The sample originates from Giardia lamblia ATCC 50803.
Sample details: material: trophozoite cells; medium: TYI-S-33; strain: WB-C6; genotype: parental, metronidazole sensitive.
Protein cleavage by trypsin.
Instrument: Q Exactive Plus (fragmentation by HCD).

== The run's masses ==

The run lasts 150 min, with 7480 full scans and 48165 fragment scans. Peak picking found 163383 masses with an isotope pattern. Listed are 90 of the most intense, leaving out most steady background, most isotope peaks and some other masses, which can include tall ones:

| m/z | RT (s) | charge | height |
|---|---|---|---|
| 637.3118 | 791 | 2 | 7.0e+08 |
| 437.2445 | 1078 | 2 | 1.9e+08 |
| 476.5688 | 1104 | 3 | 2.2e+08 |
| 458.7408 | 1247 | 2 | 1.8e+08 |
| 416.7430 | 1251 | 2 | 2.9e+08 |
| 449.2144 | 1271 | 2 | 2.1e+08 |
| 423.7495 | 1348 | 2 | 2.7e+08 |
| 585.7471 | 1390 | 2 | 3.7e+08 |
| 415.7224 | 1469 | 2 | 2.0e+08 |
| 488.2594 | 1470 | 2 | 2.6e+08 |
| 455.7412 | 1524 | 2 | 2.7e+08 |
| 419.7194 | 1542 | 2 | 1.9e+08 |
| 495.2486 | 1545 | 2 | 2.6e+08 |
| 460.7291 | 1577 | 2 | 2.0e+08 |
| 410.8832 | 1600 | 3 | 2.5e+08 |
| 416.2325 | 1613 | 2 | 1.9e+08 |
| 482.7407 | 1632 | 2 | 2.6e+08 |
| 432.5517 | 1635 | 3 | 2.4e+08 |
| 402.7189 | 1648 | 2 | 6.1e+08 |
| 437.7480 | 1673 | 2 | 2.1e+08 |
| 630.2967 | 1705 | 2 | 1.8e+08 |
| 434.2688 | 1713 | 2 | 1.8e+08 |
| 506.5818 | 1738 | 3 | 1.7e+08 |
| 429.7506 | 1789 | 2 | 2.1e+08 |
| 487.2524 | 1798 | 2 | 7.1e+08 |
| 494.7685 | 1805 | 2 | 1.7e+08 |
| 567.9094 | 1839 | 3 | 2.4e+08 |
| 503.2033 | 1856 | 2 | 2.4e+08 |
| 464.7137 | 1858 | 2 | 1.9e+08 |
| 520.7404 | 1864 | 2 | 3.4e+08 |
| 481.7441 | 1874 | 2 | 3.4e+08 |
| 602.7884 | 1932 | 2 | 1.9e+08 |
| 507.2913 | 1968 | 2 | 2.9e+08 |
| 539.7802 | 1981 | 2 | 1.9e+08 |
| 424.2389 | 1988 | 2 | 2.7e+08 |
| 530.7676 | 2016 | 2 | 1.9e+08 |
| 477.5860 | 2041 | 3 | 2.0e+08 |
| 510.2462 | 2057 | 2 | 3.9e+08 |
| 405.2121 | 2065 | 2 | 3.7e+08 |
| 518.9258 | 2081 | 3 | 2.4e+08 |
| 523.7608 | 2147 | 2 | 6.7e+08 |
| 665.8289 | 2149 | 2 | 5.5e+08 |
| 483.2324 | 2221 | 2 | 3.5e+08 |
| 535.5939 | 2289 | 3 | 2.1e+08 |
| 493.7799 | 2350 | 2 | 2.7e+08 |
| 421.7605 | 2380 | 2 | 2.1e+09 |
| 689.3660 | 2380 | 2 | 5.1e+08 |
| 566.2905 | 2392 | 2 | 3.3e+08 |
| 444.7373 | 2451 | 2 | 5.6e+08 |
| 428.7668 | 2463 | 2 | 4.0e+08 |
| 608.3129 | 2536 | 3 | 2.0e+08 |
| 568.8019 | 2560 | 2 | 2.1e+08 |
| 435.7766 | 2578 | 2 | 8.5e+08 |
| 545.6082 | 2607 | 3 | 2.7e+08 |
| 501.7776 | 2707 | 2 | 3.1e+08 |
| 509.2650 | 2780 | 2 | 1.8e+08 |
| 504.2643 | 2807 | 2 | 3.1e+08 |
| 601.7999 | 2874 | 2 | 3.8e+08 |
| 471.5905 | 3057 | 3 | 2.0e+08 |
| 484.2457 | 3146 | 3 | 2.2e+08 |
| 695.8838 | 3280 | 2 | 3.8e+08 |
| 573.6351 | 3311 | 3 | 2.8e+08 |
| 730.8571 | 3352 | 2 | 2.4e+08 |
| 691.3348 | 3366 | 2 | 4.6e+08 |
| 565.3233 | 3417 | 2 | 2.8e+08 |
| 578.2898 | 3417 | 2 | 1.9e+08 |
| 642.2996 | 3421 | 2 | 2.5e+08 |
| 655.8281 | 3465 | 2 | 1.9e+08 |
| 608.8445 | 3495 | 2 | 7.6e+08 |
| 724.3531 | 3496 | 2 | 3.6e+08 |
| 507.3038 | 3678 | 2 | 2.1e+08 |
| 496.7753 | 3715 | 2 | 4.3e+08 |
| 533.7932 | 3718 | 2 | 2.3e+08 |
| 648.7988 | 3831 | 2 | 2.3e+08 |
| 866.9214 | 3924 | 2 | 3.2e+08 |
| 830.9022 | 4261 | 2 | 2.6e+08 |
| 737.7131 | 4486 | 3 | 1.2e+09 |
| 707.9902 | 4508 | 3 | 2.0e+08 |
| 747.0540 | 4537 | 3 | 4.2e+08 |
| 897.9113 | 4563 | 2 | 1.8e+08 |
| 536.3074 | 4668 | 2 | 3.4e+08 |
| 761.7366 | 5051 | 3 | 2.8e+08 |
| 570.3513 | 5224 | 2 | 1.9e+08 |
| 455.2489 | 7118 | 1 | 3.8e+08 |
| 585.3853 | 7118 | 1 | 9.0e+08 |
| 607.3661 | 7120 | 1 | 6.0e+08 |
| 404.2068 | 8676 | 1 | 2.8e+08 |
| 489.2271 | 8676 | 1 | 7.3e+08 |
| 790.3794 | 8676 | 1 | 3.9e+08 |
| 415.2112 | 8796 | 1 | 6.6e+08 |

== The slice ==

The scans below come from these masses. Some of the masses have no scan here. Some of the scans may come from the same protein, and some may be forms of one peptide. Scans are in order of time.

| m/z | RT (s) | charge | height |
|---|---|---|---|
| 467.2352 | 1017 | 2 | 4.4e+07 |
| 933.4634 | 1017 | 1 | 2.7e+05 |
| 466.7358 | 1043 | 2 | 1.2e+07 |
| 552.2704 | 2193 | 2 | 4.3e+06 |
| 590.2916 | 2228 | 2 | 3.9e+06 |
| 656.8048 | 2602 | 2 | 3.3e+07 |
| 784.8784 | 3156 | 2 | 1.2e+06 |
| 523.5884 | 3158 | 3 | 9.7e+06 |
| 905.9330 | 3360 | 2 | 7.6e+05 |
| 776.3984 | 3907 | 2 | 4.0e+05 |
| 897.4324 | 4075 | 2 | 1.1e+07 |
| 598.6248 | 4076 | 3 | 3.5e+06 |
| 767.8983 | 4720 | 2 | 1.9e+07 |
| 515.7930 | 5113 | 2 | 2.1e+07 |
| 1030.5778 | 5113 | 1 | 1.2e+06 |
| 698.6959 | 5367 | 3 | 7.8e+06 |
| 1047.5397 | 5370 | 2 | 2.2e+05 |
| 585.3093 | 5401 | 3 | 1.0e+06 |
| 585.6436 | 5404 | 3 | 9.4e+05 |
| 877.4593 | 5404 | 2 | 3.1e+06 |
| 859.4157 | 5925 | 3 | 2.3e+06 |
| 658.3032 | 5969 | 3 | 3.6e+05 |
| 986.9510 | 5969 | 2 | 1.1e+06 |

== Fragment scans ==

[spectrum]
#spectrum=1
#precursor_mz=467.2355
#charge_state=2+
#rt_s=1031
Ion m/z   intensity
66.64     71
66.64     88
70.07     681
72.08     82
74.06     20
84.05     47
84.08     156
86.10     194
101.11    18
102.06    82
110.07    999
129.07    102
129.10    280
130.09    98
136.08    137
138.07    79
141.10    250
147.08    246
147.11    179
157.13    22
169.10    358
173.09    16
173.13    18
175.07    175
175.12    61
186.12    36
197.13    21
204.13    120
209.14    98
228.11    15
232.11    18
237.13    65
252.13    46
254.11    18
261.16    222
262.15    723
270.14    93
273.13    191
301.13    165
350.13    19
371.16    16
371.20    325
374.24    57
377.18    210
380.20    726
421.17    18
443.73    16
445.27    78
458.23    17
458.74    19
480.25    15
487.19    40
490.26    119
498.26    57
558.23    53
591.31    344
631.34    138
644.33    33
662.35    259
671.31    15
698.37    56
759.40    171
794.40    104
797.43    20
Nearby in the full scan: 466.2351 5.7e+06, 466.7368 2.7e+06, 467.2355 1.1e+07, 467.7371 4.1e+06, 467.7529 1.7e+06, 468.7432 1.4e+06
Ion assignments: {"84.08": "imm(K-NH3)", "86.10": "imm(L/I)", "101.11": "imm(K)", "110.07": "imm(H)", "129.10": "y1-H2O", "130.09": "y1-NH3", "136.08": "imm(Y)", "147.11": "y1", "186.12": "y2-H2O", "204.13": "y2", "261.16": "y3", "273.13": "a2", "301.13": "b2", "350.13": "internal YAD", "374.24": "y4", "421.17": "internal YADA", "445.27": "y5", "487.19": "b4", "558.23": "b5", "631.34": "y7", "671.31": "b6", "794.40": "y8"}
Sequence: HYADALGGK isolated at M+2
Confidence in the match: 90%

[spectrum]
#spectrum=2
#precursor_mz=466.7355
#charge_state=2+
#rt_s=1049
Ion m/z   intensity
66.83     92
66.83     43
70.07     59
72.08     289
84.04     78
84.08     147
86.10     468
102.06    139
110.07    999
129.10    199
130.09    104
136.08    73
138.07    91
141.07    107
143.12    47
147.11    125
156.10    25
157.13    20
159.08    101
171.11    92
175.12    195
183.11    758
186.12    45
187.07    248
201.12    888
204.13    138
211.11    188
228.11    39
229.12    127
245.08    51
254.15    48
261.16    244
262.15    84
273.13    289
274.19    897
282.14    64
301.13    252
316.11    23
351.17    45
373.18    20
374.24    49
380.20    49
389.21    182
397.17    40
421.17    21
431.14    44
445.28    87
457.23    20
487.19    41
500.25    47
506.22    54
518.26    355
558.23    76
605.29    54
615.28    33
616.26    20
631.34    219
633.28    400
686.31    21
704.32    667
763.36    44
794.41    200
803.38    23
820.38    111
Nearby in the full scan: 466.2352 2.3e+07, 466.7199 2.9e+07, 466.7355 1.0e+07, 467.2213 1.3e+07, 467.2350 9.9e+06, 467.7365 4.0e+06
Ion assignments: {"84.08": "imm(K-NH3)", "86.10": "imm(L/I)", "110.07": "imm(H)", "129.10": "y1-H2O", "130.09": "y1-NH3", "136.08": "imm(Y)", "147.11": "y1", "186.12": "y2-H2O", "204.13": "y2", "261.16": "y3", "273.13": "a2", "301.13": "b2", "374.24": "y4", "421.17": "internal YADA", "445.28": "y5", "457.23": "p-H2O^2", "487.19": "b4", "558.23": "b5", "631.34": "y7", "794.41": "y8"}
Sequence: HYADALGGK isolated at M+1
Confidence in the match: 99%

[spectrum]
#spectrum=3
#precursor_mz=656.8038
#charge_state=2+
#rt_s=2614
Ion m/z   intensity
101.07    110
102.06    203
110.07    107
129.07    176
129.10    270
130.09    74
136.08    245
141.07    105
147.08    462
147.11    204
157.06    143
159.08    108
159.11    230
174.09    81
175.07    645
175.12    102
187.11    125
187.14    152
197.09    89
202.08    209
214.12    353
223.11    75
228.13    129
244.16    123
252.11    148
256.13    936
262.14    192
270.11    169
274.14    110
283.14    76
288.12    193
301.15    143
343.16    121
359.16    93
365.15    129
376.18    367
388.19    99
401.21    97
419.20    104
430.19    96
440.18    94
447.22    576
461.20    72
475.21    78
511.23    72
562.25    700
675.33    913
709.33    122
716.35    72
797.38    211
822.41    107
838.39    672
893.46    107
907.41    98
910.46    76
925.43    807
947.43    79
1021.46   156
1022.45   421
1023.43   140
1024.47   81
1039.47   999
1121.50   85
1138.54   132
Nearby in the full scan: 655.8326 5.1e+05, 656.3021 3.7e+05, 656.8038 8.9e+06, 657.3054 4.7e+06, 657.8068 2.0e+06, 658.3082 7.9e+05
Ion assignments: {"129.10": "y1-H2O", "130.09": "y1-NH3", "136.08": "imm(Y)", "147.08": "a2", "147.11": "y1", "157.06": "b2-H2O", "159.11": "internal SV-CO", "174.09": "internal NS-CO", "175.07": "b2", "187.11": "internal SV", "202.08": "internal NS", "214.12": "internal VN", "256.13": "b3-H2O", "262.14": "y2", "274.14": "b3", "283.14": "internal SVN-H2O", "301.15": "internal SVN", "359.16": "y3-NH3", "365.15": "internal NSY", "376.18": "y3", "388.19": "b4", "430.19": "y4-NH3", "447.22": "y4", "475.21": "b5", "511.23": "y9-H2O^2", "562.25": "y5", "675.33": "y6", "838.39": "y7", "907.41": "y8-H2O", "925.43": "y8", "1021.46": "y9-H2O", "1022.45": "y9-NH3", "1039.47": "y9", "1121.50": "y10-NH3", "1138.54": "y10"}
Sequence: SSVNSYLDANDK
Confidence in the match: 99%

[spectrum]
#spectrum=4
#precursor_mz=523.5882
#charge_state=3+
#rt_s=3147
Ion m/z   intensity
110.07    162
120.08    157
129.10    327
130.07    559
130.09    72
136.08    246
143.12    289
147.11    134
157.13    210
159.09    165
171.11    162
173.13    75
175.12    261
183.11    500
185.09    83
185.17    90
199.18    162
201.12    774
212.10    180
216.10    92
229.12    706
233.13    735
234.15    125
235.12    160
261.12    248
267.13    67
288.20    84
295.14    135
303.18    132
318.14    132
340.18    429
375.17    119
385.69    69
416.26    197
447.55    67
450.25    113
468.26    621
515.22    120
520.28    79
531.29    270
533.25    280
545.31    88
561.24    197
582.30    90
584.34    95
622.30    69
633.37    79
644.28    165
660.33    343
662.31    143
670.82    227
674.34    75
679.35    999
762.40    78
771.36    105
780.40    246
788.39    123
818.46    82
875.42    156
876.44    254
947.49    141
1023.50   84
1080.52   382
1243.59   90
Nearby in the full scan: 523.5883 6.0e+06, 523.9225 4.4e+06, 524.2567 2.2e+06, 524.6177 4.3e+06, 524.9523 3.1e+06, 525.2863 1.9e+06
Ion assignments: {"110.07": "imm(H)", "129.10": "y1-H2O", "130.09": "y1-NH3", "136.08": "imm(Y)", "147.11": "y1", "159.09": "imm(W)", "201.12": "a2", "212.10": "internal PN", "229.12": "b2", "233.13": "internal PY-CO", "234.15": "y2", "235.12": "internal PH", "261.12": "internal PY", "318.14": "internal PYG", "340.18": "y6^2", "375.17": "internal PYGG", "447.55": "y12^3", "450.25": "y4-H2O", "468.26": "y4", "533.25": "internal PNPHS", "561.24": "internal PYGGW", "582.30": "y5", "622.30": "y11^2", "662.31": "y12-NH3^2", "670.82": "y12^2", "679.35": "y6", "762.40": "y7-H2O", "780.40": "y7", "1023.50": "y9", "1080.52": "y10", "1243.59": "y11"}
Sequence: LDPYGGWTPNPHSK
Confidence in the match: 99%

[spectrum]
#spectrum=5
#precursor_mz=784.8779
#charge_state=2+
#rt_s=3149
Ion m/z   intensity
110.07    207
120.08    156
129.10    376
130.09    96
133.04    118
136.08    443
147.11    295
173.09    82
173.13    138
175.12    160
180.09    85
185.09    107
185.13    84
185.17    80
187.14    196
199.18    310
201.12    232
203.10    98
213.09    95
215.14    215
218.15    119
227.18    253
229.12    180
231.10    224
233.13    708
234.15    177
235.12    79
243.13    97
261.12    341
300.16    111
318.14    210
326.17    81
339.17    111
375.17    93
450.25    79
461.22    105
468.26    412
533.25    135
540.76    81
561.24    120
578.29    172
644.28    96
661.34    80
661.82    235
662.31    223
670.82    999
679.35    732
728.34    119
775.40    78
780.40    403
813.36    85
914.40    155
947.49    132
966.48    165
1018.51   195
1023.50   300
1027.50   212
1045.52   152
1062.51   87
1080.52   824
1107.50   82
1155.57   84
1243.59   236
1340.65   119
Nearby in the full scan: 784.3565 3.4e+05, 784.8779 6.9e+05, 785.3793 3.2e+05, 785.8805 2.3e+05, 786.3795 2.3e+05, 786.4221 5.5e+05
Same neutral mass as scan 4, in a different charge state and at about the same time. Shared peaks include scan 4's y2, y4, y6, y7, y9, y10, y11 and y12^2.
Ion assignments: {"110.07": "imm(H)", "129.10": "y1-H2O", "130.09": "y1-NH3", "136.08": "imm(Y)", "147.11": "y1", "185.09": "internal DP-CO", "201.12": "a2", "213.09": "internal DP", "229.12": "b2", "233.13": "internal PY-CO", "234.15": "y2", "235.12": "internal PH", "261.12": "internal PY", "318.14": "internal PYG", "326.17": "b3", "375.17": "internal PYGG", "450.25": "y4-H2O", "468.26": "y4", "540.76": "y10^2", "561.24": "internal PYGGW", "661.34": "y6-H2O", "661.82": "y12-H2O^2", "662.31": "y12-NH3^2", "670.82": "y12^2", "679.35": "y6", "728.34": "y13^2", "780.40": "y7", "966.48": "y8", "1023.50": "y9", "1062.51": "y10-H2O", "1080.52": "y10", "1243.59": "y11", "1340.65": "y12"}
Sequence: LDPYGGWTPNPHSK
Confidence in the match: 99%

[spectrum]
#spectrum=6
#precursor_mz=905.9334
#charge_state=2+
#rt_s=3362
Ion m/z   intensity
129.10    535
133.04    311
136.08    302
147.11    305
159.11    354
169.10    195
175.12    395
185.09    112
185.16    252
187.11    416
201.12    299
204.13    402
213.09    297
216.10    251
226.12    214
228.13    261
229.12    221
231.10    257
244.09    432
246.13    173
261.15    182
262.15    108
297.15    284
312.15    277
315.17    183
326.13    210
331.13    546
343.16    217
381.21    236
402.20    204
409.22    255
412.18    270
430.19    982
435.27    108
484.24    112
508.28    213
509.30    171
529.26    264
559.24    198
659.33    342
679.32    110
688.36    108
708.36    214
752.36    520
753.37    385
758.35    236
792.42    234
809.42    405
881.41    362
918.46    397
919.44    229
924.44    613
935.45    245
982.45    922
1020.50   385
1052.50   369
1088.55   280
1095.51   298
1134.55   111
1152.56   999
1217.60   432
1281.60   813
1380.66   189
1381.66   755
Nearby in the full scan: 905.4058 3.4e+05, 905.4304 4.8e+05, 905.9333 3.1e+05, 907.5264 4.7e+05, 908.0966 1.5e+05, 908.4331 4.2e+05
Ion assignments: {"129.10": "y1-H2O", "147.11": "y1", "159.11": "a2", "169.10": "b2-H2O", "187.11": "b2", "204.13": "y2", "297.15": "b3-H2O", "315.17": "b3", "331.13": "internal SQD", "343.16": "internal QDV", "402.20": "a4", "412.18": "b4-H2O", "430.19": "b4", "529.26": "b5", "688.36": "y7-CH4SO", "752.36": "y7", "881.41": "y8", "982.45": "y9", "1088.55": "y11-CH4SO", "1134.55": "y11-H2O", "1152.56": "y11", "1217.60": "y12-CH4SO", "1281.60": "y12", "1380.66": "y13", "1381.66": "y13 M+1"}
Sequence: VSQDVEGLTESSM[Oxidation]NLGK isolated at M+1
Confidence in the match: 99%

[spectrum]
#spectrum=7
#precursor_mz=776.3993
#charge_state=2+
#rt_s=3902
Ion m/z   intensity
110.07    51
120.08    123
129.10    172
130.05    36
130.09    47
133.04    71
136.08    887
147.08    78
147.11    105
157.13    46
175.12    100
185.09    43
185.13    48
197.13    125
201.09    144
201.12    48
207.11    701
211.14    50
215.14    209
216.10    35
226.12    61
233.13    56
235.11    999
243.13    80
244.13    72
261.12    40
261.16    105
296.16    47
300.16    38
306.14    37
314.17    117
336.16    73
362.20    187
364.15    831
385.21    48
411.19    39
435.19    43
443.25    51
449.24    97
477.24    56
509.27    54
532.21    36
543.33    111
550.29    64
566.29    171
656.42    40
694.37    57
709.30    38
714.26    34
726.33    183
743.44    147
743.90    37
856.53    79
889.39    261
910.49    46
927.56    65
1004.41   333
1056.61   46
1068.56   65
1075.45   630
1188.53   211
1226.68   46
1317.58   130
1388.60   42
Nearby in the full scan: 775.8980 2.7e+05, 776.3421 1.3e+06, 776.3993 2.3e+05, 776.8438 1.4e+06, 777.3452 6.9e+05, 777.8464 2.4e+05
Ion assignments: {"136.08": "imm(Y)", "175.12": "y1", "233.13": "a2", "261.12": "b2", "543.33": "y5", "656.42": "y6", "694.37": "y13^2", "743.44": "y7", "743.90": "p-CH4SO^2", "856.53": "y8", "927.56": "y9", "1056.61": "y10", "1226.68": "y12-CH4SO"}
Sequence: YPSM[Oxidation]EAISIGPTIR isolated at M+1
Confidence in the match: 95%

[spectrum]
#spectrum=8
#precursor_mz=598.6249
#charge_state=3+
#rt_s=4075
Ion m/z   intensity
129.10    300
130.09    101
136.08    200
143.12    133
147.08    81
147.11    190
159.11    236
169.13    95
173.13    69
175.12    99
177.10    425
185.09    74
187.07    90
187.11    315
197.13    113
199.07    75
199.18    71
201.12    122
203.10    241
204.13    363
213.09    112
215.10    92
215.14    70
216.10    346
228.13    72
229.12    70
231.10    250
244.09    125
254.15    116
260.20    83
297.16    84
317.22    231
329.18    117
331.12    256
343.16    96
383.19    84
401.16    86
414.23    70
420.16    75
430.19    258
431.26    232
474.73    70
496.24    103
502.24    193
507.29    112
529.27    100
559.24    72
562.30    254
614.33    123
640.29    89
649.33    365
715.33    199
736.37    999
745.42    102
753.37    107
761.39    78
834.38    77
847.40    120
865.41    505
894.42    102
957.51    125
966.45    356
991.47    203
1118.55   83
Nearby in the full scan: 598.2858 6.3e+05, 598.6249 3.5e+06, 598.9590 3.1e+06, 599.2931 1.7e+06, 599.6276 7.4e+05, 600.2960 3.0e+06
Ion assignments: {"129.10": "y1-H2O", "130.09": "y1-NH3", "147.11": "y1", "159.11": "y3^2", "187.07": "internal EG", "187.11": "b2", "197.13": "internal LT-H2O", "201.12": "internal VE-CO", "203.10": "internal TE-CO", "204.13": "y2", "213.09": "internal TE-H2O", "215.10": "internal DV", "215.14": "internal LT", "216.10": "internal SQ", "228.13": "internal NL", "229.12": "internal VE", "231.10": "internal TE", "244.09": "internal QD", "297.16": "b3-H2O", "317.22": "y3", "331.12": "internal SQD", "343.16": "internal QDV", "414.23": "y4-NH3", "420.16": "internal SSMN", "430.19": "b4", "431.26": "y4", "474.73": "y9-H2O^2", "529.27": "b5", "562.30": "y5", "649.33": "y6", "715.33": "b7", "736.37": "y7", "847.40": "y8-H2O", "865.41": "y8", "966.45": "y9", "1118.55": "y11-H2O"}
Sequence: VSQDVEGLTESSMNLGK
Confidence in the match: 99%

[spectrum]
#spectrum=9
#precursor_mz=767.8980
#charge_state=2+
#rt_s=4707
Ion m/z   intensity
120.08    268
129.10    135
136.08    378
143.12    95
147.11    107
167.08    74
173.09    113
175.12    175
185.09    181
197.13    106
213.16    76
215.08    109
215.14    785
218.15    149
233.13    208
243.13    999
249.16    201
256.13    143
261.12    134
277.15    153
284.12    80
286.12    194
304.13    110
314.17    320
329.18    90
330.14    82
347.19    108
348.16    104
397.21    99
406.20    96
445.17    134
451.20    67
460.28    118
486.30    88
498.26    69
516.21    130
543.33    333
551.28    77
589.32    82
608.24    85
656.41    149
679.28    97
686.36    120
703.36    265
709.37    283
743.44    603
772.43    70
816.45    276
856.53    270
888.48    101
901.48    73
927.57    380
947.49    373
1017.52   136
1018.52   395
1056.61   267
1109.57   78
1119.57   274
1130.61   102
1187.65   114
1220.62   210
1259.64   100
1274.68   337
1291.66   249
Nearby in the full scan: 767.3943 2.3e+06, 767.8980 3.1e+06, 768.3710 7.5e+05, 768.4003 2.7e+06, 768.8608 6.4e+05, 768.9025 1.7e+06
Ion assignments: {"136.08": "imm(Y)", "175.12": "y1", "233.13": "a2", "256.13": "internal GPT", "261.12": "b2", "330.14": "b3-H2O", "348.16": "b3", "486.30": "y4", "543.33": "y5", "608.24": "b5", "656.41": "y6", "679.28": "b6", "686.36": "y13^2", "743.44": "y7", "856.53": "y8", "927.57": "y9", "1056.61": "y10", "1187.65": "y11", "1274.68": "y12"}
Sequence: YPSMEAISIGPTIR
Confidence in the match: 99%
Probable second peptide in the scan: LEATTAMINELEAK/2 at m/z 767.40, with y1 147.11, y2 218.15, b2 243.13, b3 314.17, y3 347.19, y4 460.28, y5 589.32, y6 703.36, y7 816.45, y8 947.49, y9 1018.52, y10 1119.57, y11 1220.62, y12 1291.66

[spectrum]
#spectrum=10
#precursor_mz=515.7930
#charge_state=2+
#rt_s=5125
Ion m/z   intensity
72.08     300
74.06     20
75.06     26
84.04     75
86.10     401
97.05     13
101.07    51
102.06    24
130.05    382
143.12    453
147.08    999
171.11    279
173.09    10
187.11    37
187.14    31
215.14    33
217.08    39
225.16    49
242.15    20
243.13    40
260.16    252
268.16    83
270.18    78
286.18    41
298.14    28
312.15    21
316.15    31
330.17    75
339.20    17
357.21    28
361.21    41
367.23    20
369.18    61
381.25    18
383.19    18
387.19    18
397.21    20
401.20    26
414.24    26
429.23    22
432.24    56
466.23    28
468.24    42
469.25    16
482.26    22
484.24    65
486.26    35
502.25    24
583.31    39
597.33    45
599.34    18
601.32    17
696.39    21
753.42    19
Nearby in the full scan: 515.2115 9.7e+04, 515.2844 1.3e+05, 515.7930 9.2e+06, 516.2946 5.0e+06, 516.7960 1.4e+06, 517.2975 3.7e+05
Ion assignments: {"72.08": "imm(V)", "74.06": "imm(T)", "84.04": "imm(E-H2O)", "86.10": "imm(L/I)", "101.07": "imm(Q)", "102.06": "imm(E)", "130.05": "y1-NH3", "143.12": "a2", "147.08": "y1", "171.11": "b2", "173.09": "internal AT", "187.11": "internal VS", "187.14": "internal TL-CO", "215.14": "internal TL", "217.08": "internal SE", "242.15": "y2-H2O", "243.13": "y2-NH3", "260.16": "y2", "268.16": "internal IAT-H2O", "270.18": "b3", "286.18": "internal IAT", "298.14": "internal VSE-H2O", "312.15": "internal SEI-H2O", "316.15": "internal VSE", "330.17": "internal SEI", "339.20": "b4-H2O", "357.21": "b4", "361.21": "y3", "401.20": "internal SEIA", "414.24": "y4-H2O", "429.23": "internal IVSE", "432.24": "y4", "468.24": "b5-H2O", "486.26": "b5", "599.34": "b6", "753.42": "b8-H2O"}
Sequence: GIVSEIATLQ
Confidence in the match: 99%

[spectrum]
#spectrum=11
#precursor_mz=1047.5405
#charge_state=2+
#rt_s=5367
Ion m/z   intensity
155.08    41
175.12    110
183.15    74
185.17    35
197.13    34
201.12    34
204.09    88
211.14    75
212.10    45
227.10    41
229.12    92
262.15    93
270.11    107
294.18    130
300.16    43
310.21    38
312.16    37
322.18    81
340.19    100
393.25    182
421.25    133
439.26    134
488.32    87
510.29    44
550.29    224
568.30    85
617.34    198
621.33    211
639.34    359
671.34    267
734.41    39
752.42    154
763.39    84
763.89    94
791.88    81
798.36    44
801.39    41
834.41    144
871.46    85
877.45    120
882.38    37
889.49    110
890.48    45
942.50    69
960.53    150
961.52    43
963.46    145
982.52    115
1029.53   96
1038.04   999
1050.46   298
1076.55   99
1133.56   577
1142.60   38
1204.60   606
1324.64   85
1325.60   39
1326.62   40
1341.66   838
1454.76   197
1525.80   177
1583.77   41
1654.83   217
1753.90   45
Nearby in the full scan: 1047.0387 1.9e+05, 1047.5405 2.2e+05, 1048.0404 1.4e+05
Ion assignments: {"175.12": "y1", "183.15": "internal PI-CO", "201.12": "internal IS", "211.14": "internal PI", "227.10": "b2", "229.12": "internal VE", "262.15": "y2", "300.16": "internal VEA", "310.21": "internal PIV", "322.18": "b3-H2O", "340.19": "b3", "421.25": "b4-H2O", "439.26": "b4", "488.32": "y4", "510.29": "internal PIVEA", "550.29": "b5-H2O", "568.30": "b5", "621.33": "b6-H2O", "639.34": "b6", "671.34": "y12^2", "734.41": "b7-H2O", "752.42": "b7", "763.39": "y14^2", "763.89": "y14^2 M+1", "834.41": "y7", "871.46": "b8-H2O", "877.45": "y16^2", "889.49": "b8", "942.50": "b9-H2O", "960.53": "b9", "963.46": "y8", "982.52": "y18^2", "1038.04": "p-H2O^2", "1076.55": "y9", "1133.56": "y10", "1204.60": "y11", "1324.64": "y12-NH3", "1341.66": "y12", "1454.76": "y13", "1525.80": "y14", "1654.83": "y15", "1753.90": "y16"}
Sequence: EPIVEAIHAGLEC[Carbamidomethyl]GEIISR isolated at M+1
Confidence in the match: 80%
Close rivals: EPLVEAIHAGLEC[Carbamidomethyl]GEIISR isolated at M+1 - 15%
The I/L forms fit the peaks equally well.

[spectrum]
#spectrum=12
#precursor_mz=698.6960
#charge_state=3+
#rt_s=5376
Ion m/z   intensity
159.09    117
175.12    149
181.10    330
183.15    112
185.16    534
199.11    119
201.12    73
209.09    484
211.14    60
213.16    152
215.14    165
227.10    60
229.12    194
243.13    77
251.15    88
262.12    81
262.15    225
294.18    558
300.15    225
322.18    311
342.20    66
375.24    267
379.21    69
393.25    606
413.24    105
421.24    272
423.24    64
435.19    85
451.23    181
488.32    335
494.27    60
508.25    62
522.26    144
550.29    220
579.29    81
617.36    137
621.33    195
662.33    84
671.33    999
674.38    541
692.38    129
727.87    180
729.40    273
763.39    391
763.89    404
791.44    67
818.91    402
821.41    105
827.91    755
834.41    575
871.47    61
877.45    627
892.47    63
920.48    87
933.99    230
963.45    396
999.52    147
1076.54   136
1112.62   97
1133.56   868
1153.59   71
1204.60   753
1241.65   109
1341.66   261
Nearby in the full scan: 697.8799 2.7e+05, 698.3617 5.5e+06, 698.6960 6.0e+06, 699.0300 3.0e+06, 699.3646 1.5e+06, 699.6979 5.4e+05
Ion assignments: {"175.12": "y1", "183.15": "internal PI-CO", "185.16": "internal IV-CO", "199.11": "a2", "201.12": "internal IS", "209.09": "b2-H2O", "211.14": "internal PI", "213.16": "internal IV", "215.14": "internal LE-CO", "227.10": "b2", "229.12": "internal VE", "243.13": "internal LE", "251.15": "internal IH", "262.15": "y2", "300.15": "internal VEA", "342.20": "internal IVE", "375.24": "y3", "379.21": "internal IHAG", "413.24": "internal IVEA", "421.24": "b4-H2O", "451.23": "internal EAIH", "488.32": "y4", "550.29": "b5-H2O", "617.36": "y5", "662.33": "y12-H2O^2", "671.33": "y12^2", "674.38": "y6", "727.87": "y13^2", "763.39": "y14^2", "763.89": "y14^2 M+1", "818.91": "y15-H2O^2", "827.91": "y15^2", "834.41": "y7", "871.47": "b8-H2O", "877.45": "y16^2", "933.99": "y17^2", "963.45": "y8", "999.52": "b10-H2O", "1076.54": "y9", "1112.62": "b11-H2O", "1133.56": "y10", "1204.60": "y11", "1241.65": "b12-H2O", "1341.66": "y12"}
Sequence: EPIVEAIHAGLEC[Carbamidomethyl]GEIISR isolated at M+1
Confidence in the match: 80%
Close rivals: EPLVEAIHAGLEC[Carbamidomethyl]GEIISR isolated at M+1 - 15%
The I/L forms fit the peaks equally well.

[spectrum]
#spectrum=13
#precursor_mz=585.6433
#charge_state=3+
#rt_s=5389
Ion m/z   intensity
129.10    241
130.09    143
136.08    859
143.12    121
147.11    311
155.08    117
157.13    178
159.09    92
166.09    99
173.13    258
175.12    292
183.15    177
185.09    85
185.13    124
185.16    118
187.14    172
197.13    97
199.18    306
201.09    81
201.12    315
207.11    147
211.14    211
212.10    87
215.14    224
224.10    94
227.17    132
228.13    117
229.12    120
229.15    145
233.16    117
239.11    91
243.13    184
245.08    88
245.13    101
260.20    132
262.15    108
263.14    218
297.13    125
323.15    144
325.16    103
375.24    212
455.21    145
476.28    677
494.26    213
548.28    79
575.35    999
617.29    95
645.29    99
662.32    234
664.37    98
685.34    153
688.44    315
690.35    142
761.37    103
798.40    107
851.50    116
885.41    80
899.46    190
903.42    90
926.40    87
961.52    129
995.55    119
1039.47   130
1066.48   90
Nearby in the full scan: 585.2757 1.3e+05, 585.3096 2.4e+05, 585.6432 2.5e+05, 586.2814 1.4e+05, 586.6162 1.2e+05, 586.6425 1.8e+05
Ion assignments: {"136.08": "imm(Y)", "175.12": "y1", "207.11": "a2", "245.13": "y2-NH3", "262.15": "y2", "375.24": "y3", "476.28": "y4", "575.35": "y5", "645.29": "b6-NH3", "662.32": "b6", "688.44": "y6", "851.50": "y7", "885.41": "b9-H2O", "903.42": "b9", "995.55": "y9", "1066.48": "b10"}
Sequence: FSAENLPGSYIVTLSR isolated at M+1
Confidence in the match: 99%

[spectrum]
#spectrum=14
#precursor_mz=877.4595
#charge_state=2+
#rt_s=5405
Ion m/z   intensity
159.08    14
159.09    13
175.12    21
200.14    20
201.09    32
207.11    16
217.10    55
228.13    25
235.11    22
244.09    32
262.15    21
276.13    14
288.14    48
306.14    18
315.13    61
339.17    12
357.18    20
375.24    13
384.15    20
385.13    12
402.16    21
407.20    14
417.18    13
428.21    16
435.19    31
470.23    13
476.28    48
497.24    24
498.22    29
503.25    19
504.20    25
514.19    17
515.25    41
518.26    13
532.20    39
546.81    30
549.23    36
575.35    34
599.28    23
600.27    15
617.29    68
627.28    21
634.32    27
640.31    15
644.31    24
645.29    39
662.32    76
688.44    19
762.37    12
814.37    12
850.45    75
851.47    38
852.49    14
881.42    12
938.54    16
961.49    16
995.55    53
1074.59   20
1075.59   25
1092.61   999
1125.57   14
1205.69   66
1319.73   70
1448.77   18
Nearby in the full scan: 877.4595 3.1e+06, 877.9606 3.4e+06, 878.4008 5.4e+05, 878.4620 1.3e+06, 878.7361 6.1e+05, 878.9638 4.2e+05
Ion assignments: {"159.08": "internal SA", "175.12": "y1", "200.14": "internal NL-CO", "201.09": "internal AE", "207.11": "a2", "217.10": "b2-H2O", "228.13": "internal NL", "235.11": "b2", "244.09": "internal EN", "262.15": "y2", "288.14": "b3-H2O", "306.14": "b3", "315.13": "internal AEN", "339.17": "internal ENL-H2O", "357.18": "internal ENL", "375.24": "y3", "402.16": "internal SAEN", "407.20": "a4", "417.18": "b4-H2O", "428.21": "internal AENL", "435.19": "b4", "476.28": "y4", "518.26": "internal PGSYI", "532.20": "b5-NH3", "546.81": "y10^2", "549.23": "b5", "575.35": "y5", "634.32": "a6", "644.31": "b6-H2O", "645.29": "b6-NH3", "662.32": "b6", "688.44": "y6", "938.54": "y8", "995.55": "y9", "1074.59": "y10-H2O", "1075.59": "y10-NH3", "1092.61": "y10", "1205.69": "y11", "1319.73": "y12", "1448.77": "y13"}
Sequence: FSAENLPGSYIVTLSR
Confidence in the match: 99%

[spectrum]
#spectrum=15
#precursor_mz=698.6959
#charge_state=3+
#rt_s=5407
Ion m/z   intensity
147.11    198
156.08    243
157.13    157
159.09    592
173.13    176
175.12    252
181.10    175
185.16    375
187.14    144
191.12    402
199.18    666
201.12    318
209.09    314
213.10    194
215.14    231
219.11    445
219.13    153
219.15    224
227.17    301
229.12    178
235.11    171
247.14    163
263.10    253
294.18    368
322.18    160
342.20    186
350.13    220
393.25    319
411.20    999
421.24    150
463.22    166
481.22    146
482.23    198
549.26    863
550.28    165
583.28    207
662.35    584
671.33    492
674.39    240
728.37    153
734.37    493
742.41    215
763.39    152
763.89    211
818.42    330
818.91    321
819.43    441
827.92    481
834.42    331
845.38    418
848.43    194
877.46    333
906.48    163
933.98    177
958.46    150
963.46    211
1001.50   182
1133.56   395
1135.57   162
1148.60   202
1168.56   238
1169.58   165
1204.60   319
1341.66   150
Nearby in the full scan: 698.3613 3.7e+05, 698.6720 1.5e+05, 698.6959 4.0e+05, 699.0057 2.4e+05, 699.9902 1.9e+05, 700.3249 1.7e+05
Ion assignments: {"175.12": "y1", "209.09": "b2-H2O", "342.20": "internal IVE", "421.24": "b4-H2O", "482.23": "y8^2", "550.28": "b5-H2O", "671.33": "y12^2", "674.39": "y6", "763.39": "y14^2", "763.89": "y14^2 M+1", "818.91": "y15-H2O^2", "827.92": "y15^2", "834.42": "y7", "877.46": "y16^2", "933.98": "y17^2", "963.46": "y8", "1133.56": "y10", "1204.60": "y11", "1341.66": "y12"}
Sequence: EPIVEAIHAGLEC[Carbamidomethyl]GEIISR isolated at M+1
Confidence in the match: 80%
Close rivals: EPLVEAIHAGLEC[Carbamidomethyl]GEIISR isolated at M+1 - 15%
The I/L forms fit the peaks equally well.

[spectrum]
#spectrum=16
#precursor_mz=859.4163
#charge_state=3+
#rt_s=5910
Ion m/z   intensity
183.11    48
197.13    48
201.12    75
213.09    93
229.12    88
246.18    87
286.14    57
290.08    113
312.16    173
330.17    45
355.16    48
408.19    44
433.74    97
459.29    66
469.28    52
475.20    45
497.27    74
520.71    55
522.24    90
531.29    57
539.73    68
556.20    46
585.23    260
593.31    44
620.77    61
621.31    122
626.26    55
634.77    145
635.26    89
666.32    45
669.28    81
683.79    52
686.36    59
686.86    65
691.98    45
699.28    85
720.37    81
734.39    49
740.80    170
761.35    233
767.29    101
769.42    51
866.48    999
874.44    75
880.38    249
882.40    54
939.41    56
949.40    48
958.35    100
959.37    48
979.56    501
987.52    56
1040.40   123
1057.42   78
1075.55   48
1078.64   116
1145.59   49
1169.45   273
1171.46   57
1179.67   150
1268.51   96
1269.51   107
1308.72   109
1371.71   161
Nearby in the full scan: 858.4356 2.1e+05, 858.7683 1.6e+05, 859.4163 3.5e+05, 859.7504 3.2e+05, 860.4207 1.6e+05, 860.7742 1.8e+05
Ion assignments: {"183.11": "internal TV-H2O", "201.12": "internal TV", "229.12": "internal EV", "246.18": "y2", "290.08": "internal C[Carbamidomethyl]E", "312.16": "internal SEL-H2O", "330.17": "internal SEL", "408.19": "internal PFY", "433.74": "y7^2", "459.29": "y4", "520.71": "b9^2", "522.24": "internal PFYN", "585.23": "b10^2", "634.77": "b11^2", "699.28": "b12^2", "720.37": "internal PFYNVV", "740.80": "b13-H2O^2", "767.29": "b7", "769.42": "y6", "866.48": "y7", "880.38": "b8", "979.56": "y8", "1040.40": "b9", "1078.64": "y9", "1169.45": "b10", "1179.67": "y10", "1268.51": "b11", "1308.72": "y11"}
Sequence: NPHSDSELC[Carbamidomethyl]EVETVLPFYNVVK
Confidence in the match: 99%

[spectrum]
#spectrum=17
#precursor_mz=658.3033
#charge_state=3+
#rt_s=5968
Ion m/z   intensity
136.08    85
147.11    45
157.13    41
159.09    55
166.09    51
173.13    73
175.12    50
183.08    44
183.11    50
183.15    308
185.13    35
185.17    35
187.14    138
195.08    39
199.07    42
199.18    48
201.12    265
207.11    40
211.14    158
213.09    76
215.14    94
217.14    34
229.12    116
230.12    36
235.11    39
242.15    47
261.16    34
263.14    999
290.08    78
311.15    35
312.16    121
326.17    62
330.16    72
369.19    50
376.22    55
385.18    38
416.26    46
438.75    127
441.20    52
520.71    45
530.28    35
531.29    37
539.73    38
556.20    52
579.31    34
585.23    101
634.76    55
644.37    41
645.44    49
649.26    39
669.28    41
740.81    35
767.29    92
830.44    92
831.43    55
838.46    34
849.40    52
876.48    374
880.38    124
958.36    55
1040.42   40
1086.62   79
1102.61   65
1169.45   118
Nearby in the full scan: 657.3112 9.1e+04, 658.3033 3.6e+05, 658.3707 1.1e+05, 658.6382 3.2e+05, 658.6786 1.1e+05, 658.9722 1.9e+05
Against scan 16, the neutral mass is about 603.34 Da lighter. The peaks in common include that scan's b7, b8, b9, b9^2, b10, b10^2 and b11^2. Moved by the same mass: scan 16's y7 to 263.14 (y2 here), y8 to 376.22 (y3 here).
Ion assignments: {"166.09": "y1", "195.08": "b2-NH3", "263.14": "y2", "312.16": "internal SEL-H2O", "330.16": "internal SEL", "376.22": "y3", "520.71": "b9^2", "585.23": "b10^2", "634.76": "b11^2", "740.81": "b13-H2O^2", "767.29": "b7", "880.38": "b8", "1040.42": "b9", "1169.45": "b10"}
Sequence: NPHSDSELC[Carbamidomethyl]EVETVLPF
Confidence in the match: 99%

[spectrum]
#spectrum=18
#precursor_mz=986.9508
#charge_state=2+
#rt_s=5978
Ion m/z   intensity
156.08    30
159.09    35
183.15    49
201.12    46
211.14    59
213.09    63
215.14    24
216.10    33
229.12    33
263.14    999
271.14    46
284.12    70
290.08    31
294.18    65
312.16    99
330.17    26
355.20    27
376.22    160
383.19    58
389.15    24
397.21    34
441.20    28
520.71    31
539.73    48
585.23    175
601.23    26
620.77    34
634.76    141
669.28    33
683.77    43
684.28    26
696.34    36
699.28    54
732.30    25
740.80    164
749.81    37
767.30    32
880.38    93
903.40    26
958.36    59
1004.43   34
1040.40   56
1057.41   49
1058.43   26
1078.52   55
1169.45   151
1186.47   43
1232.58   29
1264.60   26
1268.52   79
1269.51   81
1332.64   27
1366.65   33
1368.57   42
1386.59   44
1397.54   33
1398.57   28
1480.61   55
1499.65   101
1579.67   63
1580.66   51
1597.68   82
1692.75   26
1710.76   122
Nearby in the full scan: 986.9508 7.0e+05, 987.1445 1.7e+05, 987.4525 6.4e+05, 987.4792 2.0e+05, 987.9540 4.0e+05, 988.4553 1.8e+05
Same neutral mass as scan 17, at another charge and at about the same time. The peaks in common include scan 17's b8, b9, b9^2, b10, b10^2, b11^2, y2 and y3.
Ion assignments: {"183.15": "internal LP-CO", "201.12": "internal TV", "211.14": "internal LP", "229.12": "internal EV", "263.14": "y2", "290.08": "internal C[Carbamidomethyl]E", "312.16": "internal SEL-H2O", "330.17": "internal SEL", "376.22": "y3", "389.15": "internal C[Carbamidomethyl]EV", "520.71": "b9^2", "585.23": "b10^2", "634.76": "b11^2", "699.28": "b12^2", "740.80": "b13-H2O^2", "749.81": "b13^2", "767.30": "b7", "880.38": "b8", "1040.40": "b9", "1169.45": "b10", "1268.52": "b11", "1397.54": "b12", "1480.61": "b13-H2O", "1579.67": "b14-H2O", "1580.66": "b14-NH3", "1597.68": "b14", "1692.75": "b15-H2O", "1710.76": "b15"}
Sequence: NPHSDSELC[Carbamidomethyl]EVETVLPF
Confidence in the match: 99%

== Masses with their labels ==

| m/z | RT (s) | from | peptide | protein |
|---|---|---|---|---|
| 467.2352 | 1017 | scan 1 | HYADALGGK isolated at M+2 | Aminoacyl-histidine dipeptidase (A0A644FAV9) |
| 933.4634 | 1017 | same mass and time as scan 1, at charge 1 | HYADALGGK isolated at M+2 | Aminoacyl-histidine dipeptidase (A0A644FAV9) |
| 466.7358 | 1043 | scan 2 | HYADALGGK isolated at M+1 | Aminoacyl-histidine dipeptidase (A0A644FAV9) |
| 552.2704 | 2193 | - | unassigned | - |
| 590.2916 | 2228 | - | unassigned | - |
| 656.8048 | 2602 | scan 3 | SSVNSYLDANDK | Aminoacyl-histidine dipeptidase (A0A644FAV9) |
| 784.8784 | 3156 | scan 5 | LDPYGGWTPNPHSK | Aminoacyl-histidine dipeptidase (A0A644FAV9) |
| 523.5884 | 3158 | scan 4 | LDPYGGWTPNPHSK | Aminoacyl-histidine dipeptidase (A0A644FAV9) |
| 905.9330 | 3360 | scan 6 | VSQDVEGLTESSM[Oxidation]NLGK isolated at M+1 | Aminoacyl-histidine dipeptidase (A0A644FAV9) |
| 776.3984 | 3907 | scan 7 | YPSM[Oxidation]EAISIGPTIR isolated at M+1 | Aminoacyl-histidine dipeptidase (A0A644FAV9) |
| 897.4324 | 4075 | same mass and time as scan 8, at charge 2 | VSQDVEGLTESSMNLGK | Aminoacyl-histidine dipeptidase (A0A644FAV9) |
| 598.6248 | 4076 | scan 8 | VSQDVEGLTESSMNLGK | Aminoacyl-histidine dipeptidase (A0A644FAV9) |
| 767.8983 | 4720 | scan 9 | YPSMEAISIGPTIR | Aminoacyl-histidine dipeptidase (A0A644FAV9) |
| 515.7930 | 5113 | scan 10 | GIVSEIATLQ | Aminoacyl-histidine dipeptidase (A0A644FAV9) |
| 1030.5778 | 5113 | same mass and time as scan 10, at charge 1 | GIVSEIATLQ | Aminoacyl-histidine dipeptidase (A0A644FAV9) |
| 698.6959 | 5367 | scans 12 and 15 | EPIVEAIHAGLEC[Carbamidomethyl]GEIISR isolated at M+1 (I or L uncertain) | Aminoacyl-histidine dipeptidase (A0A644FAV9) |
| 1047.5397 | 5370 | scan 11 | EPIVEAIHAGLEC[Carbamidomethyl]GEIISR isolated at M+1 (I or L uncertain) | Aminoacyl-histidine dipeptidase (A0A644FAV9) |
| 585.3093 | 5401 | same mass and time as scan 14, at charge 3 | FSAENLPGSYIVTLSR | Aminoacyl-histidine dipeptidase (A0A644FAV9) |
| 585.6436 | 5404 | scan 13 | FSAENLPGSYIVTLSR isolated at M+1 | Aminoacyl-histidine dipeptidase (A0A644FAV9) |
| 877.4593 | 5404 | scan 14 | FSAENLPGSYIVTLSR | Aminoacyl-histidine dipeptidase (A0A644FAV9) |
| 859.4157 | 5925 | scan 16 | NPHSDSELC[Carbamidomethyl]EVETVLPFYNVVK | Aminoacyl-histidine dipeptidase (A0A644FAV9) |
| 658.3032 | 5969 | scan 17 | NPHSDSELC[Carbamidomethyl]EVETVLPF | Aminoacyl-histidine dipeptidase (A0A644FAV9) |
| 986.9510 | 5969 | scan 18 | NPHSDSELC[Carbamidomethyl]EVETVLPF | Aminoacyl-histidine dipeptidase (A0A644FAV9) |

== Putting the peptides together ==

- Scans 1, 2, 3, 4, 5, 6, 7, 8, 9, 10, 11, 12, 13, 14, 15, 16, 17 and 18: 10 peptides of Aminoacyl-histidine dipeptidase (GL50803_0015832, A0A644FAV9). These scans cover residues 351-367, 370-397, 415-428 and 436-509 of its 509 residues.